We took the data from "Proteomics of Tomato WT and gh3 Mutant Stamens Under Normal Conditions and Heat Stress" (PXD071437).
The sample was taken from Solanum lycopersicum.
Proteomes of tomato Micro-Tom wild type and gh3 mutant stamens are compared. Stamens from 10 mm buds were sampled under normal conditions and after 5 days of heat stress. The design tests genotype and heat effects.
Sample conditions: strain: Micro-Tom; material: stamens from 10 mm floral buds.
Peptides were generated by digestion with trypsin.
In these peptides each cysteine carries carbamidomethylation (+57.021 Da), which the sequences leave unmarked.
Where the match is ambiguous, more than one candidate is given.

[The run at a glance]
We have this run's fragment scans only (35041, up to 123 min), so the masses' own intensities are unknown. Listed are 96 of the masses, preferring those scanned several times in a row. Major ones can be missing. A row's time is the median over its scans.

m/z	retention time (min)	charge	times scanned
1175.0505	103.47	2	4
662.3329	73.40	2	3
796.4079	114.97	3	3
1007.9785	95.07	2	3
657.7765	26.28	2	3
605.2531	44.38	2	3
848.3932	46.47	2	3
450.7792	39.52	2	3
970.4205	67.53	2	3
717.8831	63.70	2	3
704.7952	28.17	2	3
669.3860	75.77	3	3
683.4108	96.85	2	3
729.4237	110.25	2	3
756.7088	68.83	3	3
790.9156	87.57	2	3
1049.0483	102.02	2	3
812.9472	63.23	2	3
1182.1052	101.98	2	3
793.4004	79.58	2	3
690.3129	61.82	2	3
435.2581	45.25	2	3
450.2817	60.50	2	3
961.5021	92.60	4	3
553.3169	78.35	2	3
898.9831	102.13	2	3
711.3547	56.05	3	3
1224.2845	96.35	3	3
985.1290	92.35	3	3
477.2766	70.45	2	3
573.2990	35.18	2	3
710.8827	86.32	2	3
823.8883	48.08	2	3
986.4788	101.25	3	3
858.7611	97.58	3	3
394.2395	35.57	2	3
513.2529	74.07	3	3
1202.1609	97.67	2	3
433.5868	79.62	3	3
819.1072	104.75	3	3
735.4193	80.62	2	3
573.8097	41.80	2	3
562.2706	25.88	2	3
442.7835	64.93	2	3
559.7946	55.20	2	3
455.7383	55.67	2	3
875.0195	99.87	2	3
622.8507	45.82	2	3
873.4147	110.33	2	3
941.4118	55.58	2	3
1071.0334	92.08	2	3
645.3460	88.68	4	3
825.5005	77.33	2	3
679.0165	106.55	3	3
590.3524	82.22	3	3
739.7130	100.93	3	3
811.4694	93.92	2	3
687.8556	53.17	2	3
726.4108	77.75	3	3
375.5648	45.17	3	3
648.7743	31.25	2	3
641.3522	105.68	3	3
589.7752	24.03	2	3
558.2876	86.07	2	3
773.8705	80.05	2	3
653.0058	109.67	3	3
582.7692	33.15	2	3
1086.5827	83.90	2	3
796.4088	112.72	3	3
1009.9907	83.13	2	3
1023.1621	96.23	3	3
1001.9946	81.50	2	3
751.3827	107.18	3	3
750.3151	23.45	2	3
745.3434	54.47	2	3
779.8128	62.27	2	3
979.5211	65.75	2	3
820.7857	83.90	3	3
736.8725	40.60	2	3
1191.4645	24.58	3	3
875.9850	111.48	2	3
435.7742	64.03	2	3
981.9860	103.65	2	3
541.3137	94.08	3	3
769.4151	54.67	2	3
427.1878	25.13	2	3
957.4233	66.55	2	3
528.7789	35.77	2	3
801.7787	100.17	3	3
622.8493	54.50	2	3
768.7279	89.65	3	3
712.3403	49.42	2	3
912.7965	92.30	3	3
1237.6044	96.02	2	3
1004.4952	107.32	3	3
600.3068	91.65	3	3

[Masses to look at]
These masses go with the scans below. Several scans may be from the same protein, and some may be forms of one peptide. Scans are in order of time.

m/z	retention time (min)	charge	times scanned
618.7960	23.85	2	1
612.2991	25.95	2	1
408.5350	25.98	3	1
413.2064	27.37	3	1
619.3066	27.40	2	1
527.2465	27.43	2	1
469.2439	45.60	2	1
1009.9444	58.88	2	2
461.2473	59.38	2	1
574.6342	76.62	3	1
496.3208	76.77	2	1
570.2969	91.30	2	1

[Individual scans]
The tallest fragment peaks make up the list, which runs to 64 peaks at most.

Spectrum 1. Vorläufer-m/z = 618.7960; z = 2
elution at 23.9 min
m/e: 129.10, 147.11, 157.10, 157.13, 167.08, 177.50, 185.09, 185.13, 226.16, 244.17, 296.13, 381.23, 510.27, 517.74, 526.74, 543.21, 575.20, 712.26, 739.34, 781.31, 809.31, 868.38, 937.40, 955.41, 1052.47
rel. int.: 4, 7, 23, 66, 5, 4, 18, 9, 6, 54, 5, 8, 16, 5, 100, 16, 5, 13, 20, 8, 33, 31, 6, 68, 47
Peak identities:
129.10,y1-H2O
147.11,y1
157.10,int. PS-CO
157.13,a2
167.08,int. PS-H2O
185.09,int. PS
185.13,b2
226.16,y2-H2O
244.17,y2
381.23,y3
510.27,y4
517.74,y9-H2O^2
526.74,y9^2
543.21,int. PSEND
739.34,y6
868.38,y7
937.40,y8-H2O
955.41,y8
1052.47,y9
Putative peptide: ALPSENDEHPK
Probability: 99%
Alternative assignments: nothing close
From: a variant or close relative of Cytochrome b561 domain-containing protein (A0A3Q7FNI9)

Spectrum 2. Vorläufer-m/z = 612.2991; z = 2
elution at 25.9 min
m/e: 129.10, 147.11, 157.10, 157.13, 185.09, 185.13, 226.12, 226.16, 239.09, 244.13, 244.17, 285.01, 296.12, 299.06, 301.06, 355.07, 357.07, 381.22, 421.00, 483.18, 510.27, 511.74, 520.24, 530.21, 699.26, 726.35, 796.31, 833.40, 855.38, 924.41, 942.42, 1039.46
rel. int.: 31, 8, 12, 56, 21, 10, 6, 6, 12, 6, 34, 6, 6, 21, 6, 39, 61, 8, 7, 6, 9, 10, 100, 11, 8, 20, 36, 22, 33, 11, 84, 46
Peak identities:
129.10,y1-H2O
147.11,y1
157.10,int. PS-CO
157.13,a2
185.09,int. PS
185.13,b2
226.16,y2-H2O
244.17,y2
381.22,y3
483.18,int. TDEH
510.27,y4
520.24,y9^2
530.21,int. PSETD
726.35,y6
855.38,y7
924.41,y8-H2O
942.42,y8
1039.46,y9
Putative peptide: ALPSETDEHPK
Probability: 99%
Alternative assignments: nothing close
From: a variant or close relative of Cytochrome b561 domain-containing protein (A0A3Q7FNI9)

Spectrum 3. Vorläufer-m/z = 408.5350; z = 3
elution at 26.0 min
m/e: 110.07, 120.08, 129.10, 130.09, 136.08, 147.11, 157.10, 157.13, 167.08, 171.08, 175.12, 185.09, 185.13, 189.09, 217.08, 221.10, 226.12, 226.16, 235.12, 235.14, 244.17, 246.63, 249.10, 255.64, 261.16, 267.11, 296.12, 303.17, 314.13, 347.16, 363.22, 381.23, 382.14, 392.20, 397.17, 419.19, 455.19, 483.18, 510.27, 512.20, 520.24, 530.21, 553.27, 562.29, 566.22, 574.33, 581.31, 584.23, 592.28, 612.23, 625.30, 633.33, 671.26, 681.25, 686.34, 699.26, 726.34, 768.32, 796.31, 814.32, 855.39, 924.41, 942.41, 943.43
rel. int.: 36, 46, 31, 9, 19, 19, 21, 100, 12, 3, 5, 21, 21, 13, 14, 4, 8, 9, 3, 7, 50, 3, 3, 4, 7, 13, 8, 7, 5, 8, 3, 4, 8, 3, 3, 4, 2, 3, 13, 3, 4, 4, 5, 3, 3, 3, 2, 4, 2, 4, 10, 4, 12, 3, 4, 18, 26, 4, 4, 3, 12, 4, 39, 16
Same neutral mass as scan 2, in a different charge state and at about the same time. The peaks in common include scan 2's y1, y2, y3, y4, y6, y7, y8 and y9^2.
Peak identities:
110.07,imm H
129.10,y1-H2O
130.09,y1-NH3
147.11,y1
157.10,int. PS-CO
157.13,a2
167.08,int. PS-H2O
185.09,int. PS
185.13,b2
189.09,int. SE-CO
217.08,int. SE
226.16,y2-H2O
235.12,int. HP
244.17,y2
246.63,y4-H2O^2
249.10,int. EH-H2O
255.64,y4^2
267.11,int. EH
296.12,int. PSE-H2O
314.13,int. PSE
347.16,y9^3
363.22,y3-H2O
381.23,y3
382.14,int. DEH
419.19,y7-H2O^2
483.18,int. TDEH
510.27,y4
520.24,y9^2
530.21,int. PSETD
625.30,y5
726.34,y6
855.39,y7
924.41,y8-H2O
942.41,y8
Putative peptide: ALPSETDEHPK
Probability: 99%
Alternative assignments: nothing close
From: a variant or close relative of Cytochrome b561 domain-containing protein (A0A3Q7FNI9)

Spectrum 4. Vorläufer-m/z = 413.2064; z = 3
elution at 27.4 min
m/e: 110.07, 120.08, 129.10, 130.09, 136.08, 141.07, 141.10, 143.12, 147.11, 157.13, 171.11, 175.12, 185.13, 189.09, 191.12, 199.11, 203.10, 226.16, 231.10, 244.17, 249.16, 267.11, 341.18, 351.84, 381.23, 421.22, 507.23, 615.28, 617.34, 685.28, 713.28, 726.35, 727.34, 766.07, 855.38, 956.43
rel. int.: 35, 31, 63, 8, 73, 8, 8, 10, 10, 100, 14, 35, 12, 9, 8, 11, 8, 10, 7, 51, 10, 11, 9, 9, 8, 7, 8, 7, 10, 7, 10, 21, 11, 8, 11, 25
Peak identities:
110.07,imm H
129.10,y1-H2O
130.09,y1-NH3
147.11,y1
157.13,a2
171.11,int. PT-CO
185.13,b2
191.12,y3^2
199.11,int. PT
203.10,int. TE-CO
226.16,y2-H2O
231.10,int. TE
244.17,y2
267.11,int. EH
351.84,y9^3
381.23,y3
726.35,y6
855.38,y7
956.43,y8
Putative peptide: ALPTETDEHPK
Probability: 99%
Alternative assignments: nothing close
From: Cytochrome b561 domain-containing protein (A0A3Q7FNI9)

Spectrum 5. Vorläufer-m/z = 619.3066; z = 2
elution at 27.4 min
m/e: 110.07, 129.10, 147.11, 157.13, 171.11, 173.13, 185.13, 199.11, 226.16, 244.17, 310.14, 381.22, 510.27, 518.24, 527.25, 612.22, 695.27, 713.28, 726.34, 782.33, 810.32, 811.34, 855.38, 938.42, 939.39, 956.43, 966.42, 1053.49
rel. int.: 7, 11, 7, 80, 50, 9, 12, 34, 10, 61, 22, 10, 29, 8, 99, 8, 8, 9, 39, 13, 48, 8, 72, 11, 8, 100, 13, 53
The same neutral mass as scan 4, at another charge and at about the same time. The peaks in common include that scan's b2, y1, y2, y3, y6, y7 and y8.
Peak identities:
110.07,imm H
129.10,y1-H2O
147.11,y1
157.13,a2
171.11,int. PT-CO
185.13,b2
199.11,int. PT
226.16,y2-H2O
244.17,y2
381.22,y3
510.27,y4
518.24,y9-H2O^2
527.25,y9^2
726.34,y6
855.38,y7
938.42,y8-H2O
939.39,y8-NH3
956.43,y8
1053.49,y9
Putative peptide: ALPTETDEHPK
Probability: 99%
Alternative assignments: nothing close
From: Cytochrome b561 domain-containing protein (A0A3Q7FNI9)

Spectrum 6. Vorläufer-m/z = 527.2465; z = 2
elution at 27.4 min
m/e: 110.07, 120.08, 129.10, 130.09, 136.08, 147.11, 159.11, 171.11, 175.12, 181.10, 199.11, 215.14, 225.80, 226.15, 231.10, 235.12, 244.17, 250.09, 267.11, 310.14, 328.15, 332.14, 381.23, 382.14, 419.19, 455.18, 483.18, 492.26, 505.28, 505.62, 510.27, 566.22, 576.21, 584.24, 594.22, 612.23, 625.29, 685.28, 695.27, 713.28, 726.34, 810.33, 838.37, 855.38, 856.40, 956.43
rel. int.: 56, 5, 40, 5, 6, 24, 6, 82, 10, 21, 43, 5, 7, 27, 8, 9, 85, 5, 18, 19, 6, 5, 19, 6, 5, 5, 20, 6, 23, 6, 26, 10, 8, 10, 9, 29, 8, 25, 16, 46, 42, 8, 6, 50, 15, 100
Against scan 4, the neutral mass is about 184.12 Da lighter. The peaks in common include scan 4's y1, y2, y3, y6, y7 and y8.
Peak identities:
110.07,imm H
129.10,y1-H2O
130.09,y1-NH3
147.11,y1
171.11,a2
181.10,b2-H2O
199.11,b2
226.15,y2-H2O
231.10,int. TE
235.12,int. HP
244.17,y2
267.11,int. EH
310.14,b3-H2O
328.15,b3
332.14,int. TET
381.23,y3
382.14,int. DEH
419.19,y7-H2O^2
483.18,int. TDEH
492.26,y4-H2O
510.27,y4
625.29,y5
726.34,y6
810.33,b7
855.38,y7
956.43,y8
Putative peptide: PTETDEHPK
Probability: 99%
Alternative assignments: nothing close
From: Cytochrome b561 domain-containing protein (A0A3Q7FNI9)

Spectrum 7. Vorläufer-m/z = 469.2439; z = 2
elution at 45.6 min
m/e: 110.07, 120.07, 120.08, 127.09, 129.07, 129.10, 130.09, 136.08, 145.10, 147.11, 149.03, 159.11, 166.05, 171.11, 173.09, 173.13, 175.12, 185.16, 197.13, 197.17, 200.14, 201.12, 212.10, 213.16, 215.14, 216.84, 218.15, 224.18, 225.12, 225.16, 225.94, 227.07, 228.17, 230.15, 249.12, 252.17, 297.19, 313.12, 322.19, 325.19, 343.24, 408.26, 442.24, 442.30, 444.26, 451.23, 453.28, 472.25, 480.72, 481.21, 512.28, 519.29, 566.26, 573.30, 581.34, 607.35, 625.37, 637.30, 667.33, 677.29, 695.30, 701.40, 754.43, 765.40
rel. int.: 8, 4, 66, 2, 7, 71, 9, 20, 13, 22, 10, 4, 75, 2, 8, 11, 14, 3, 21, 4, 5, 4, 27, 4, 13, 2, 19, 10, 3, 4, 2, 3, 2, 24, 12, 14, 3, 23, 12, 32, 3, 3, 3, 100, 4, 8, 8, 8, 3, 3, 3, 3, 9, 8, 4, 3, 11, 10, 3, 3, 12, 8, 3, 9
Peak identities:
120.08,imm F
145.10,a2
166.05,y1
173.09,b2
249.12,y2-CH4SO
313.12,y2
325.19,int. PNL
453.28,int. KPNL
472.25,int. PNLF
512.28,b5
573.30,y5-CH4SO
607.35,b6-H2O
625.37,b6
637.30,y5
701.40,y6-CH4SO
754.43,b7-H2O
765.40,y6
Putative peptide: ATKPNLFM[Oxidation]
Probability: 99%
Alternative assignments: nothing close
From: Cytochrome b561 domain-containing protein (A0A3Q7FNI9)

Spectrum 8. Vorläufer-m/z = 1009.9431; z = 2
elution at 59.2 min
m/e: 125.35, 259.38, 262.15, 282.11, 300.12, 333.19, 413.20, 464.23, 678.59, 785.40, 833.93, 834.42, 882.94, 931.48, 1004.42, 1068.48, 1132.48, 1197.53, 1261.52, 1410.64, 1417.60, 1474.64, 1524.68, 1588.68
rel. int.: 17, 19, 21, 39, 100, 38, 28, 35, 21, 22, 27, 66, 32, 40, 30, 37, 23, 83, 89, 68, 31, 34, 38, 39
Peak identities:
262.15,y2
300.12,b3-H2O
333.19,y3
413.20,b4-H2O
464.23,y4
1004.42,y8
1068.48,y9-CH4SO
1132.48,y9
1197.53,y10-CH4SO
1261.52,y10
1410.64,y13-CH4SO
1417.60,y12
1474.64,y13
1524.68,y14-CH4SO
1588.68,y14
Putative peptide: DTTLNGGVEQM[Oxidation]YTEMASR
Probability: 98%
Alternative assignments: nothing close
From: Cytochrome b561 domain-containing protein (A0A3Q7FNI9)

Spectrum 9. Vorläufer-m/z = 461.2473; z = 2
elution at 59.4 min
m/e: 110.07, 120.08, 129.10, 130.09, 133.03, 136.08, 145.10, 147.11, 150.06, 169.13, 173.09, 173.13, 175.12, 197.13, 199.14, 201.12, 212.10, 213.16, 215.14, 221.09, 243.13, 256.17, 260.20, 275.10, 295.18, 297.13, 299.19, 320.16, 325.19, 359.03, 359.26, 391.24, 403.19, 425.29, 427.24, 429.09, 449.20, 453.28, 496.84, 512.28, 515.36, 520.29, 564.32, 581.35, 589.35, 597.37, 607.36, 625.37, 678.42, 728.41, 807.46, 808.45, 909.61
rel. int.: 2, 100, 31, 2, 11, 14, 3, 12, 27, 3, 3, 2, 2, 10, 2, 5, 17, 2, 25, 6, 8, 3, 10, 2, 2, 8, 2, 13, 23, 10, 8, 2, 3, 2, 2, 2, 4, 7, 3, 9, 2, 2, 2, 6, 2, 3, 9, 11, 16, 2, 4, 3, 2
Against scan 7, this peptide measures about 15.99 Da lighter. The peaks in common include scan 7's b2, b5 and b6. Shifted by that mass: that scan's y1 to 150.06, y2 to 297.13.
Peak identities:
120.08,imm F
145.10,a2
150.06,y1
173.09,b2
297.13,y2
325.19,int. PNL
453.28,int. KPNL
512.28,b5
597.37,a6
607.36,b6-H2O
625.37,b6
Putative peptide: ATKPNLFM
Probability: 95%
Alternative assignments: nothing close
From: Cytochrome b561 domain-containing protein (A0A3Q7FNI9)

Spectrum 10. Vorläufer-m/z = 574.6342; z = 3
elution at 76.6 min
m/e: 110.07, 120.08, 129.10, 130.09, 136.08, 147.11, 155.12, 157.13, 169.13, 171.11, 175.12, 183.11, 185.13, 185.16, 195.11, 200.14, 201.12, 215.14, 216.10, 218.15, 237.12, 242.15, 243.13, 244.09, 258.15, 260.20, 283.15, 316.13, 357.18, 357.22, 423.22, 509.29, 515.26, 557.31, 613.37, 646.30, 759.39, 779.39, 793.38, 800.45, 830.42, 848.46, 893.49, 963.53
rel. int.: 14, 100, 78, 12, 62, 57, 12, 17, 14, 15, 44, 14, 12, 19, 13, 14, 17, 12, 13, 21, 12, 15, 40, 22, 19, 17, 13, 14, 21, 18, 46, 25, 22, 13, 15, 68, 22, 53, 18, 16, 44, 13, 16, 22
Peak identities:
120.08,imm F
129.10,y1-H2O
130.09,y1-NH3
147.11,y1
157.13,int. LA-CO
185.13,int. LA
215.14,int. EI-CO
216.10,int. NE-CO
243.13,int. EI
244.09,int. NE
258.15,y2-H2O
357.18,int. INE
423.22,y3
515.26,b5
646.30,b6
759.39,b7
779.39,y6
830.42,b8
963.53,y8
Putative peptide: KSNGQMLAINEIFEK
Probability: 99%
Alternative assignments: nothing close
From: Cytochrome b561 domain-containing protein (A0A3Q7FNI9)

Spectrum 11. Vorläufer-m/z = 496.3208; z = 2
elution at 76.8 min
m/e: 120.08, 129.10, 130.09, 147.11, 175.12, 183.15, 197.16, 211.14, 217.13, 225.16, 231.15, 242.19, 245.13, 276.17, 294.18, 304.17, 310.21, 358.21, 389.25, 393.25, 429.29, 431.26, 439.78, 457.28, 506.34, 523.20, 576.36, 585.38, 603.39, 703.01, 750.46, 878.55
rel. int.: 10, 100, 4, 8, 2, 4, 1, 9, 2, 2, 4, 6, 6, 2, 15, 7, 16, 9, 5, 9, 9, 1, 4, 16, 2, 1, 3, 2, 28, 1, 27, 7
Peak identities:
120.08,imm F
129.10,y1-H2O
130.09,y1-NH3
147.11,y1
225.16,b2-NH3
242.19,b2
276.17,y2-H2O
294.18,y2
310.21,int. PLV
358.21,int. FPL
389.25,b3
393.25,y3
431.26,y7-NH3^2
439.78,y7^2
457.28,int. FPLV
506.34,y4
603.39,y5
750.46,y6
878.55,y7
Putative peptide: IKFPLVFK
Probability: 99%
Alternative assignments: nothing close
From: Cytochrome b561 domain-containing protein (A0A3Q7FNI9)

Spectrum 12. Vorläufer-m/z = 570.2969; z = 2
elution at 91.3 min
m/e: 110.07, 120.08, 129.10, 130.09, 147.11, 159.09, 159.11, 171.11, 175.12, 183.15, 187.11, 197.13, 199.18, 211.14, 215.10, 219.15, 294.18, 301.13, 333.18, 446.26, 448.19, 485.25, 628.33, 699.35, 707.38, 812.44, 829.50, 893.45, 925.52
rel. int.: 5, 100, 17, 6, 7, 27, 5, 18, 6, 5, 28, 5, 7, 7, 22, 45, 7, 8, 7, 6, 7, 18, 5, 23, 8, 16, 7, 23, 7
Peak identities:
120.08,imm F
129.10,y1-H2O
130.09,y1-NH3
147.11,y1
159.09,imm W
219.15,a2
301.13,int. WN
333.18,y3
446.26,y4
707.38,y6
893.45,y7
Putative peptide: FVWNFLADK
Probability: 90%
Alternative assignments: nothing close
From: Nicastrin (LOC101263777, A0A3Q7ISI7)

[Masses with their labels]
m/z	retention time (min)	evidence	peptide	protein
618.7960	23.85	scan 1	ALPSENDEHPK	a variant or close relative of Cytochrome b561 domain-containing protein (A0A3Q7FNI9)
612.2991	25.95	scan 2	ALPSETDEHPK	a variant or close relative of Cytochrome b561 domain-containing protein (A0A3Q7FNI9)
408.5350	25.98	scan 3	ALPSETDEHPK	a variant or close relative of Cytochrome b561 domain-containing protein (A0A3Q7FNI9)
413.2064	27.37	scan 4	ALPTETDEHPK	Cytochrome b561 domain-containing protein (A0A3Q7FNI9)
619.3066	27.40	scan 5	ALPTETDEHPK	Cytochrome b561 domain-containing protein (A0A3Q7FNI9)
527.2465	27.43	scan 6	PTETDEHPK	Cytochrome b561 domain-containing protein (A0A3Q7FNI9)
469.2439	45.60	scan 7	ATKPNLFM[Oxidation]	Cytochrome b561 domain-containing protein (A0A3Q7FNI9)
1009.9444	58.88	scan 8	DTTLNGGVEQM[Oxidation]YTEMASR	Cytochrome b561 domain-containing protein (A0A3Q7FNI9)
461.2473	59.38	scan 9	ATKPNLFM	Cytochrome b561 domain-containing protein (A0A3Q7FNI9)
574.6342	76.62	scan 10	KSNGQMLAINEIFEK	Cytochrome b561 domain-containing protein (A0A3Q7FNI9)
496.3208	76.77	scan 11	IKFPLVFK	Cytochrome b561 domain-containing protein (A0A3Q7FNI9)
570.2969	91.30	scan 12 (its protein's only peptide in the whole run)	FVWNFLADK	Nicastrin (A0A3Q7ISI7) (rests on one peptide)

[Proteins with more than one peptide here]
- Scans 1, 2, 3, 4, 5, 6, 7, 8, 9, 10 and 11: 8 peptides of Cytochrome b561 domain-containing protein (A0A3Q7FNI9) or of its close relatives.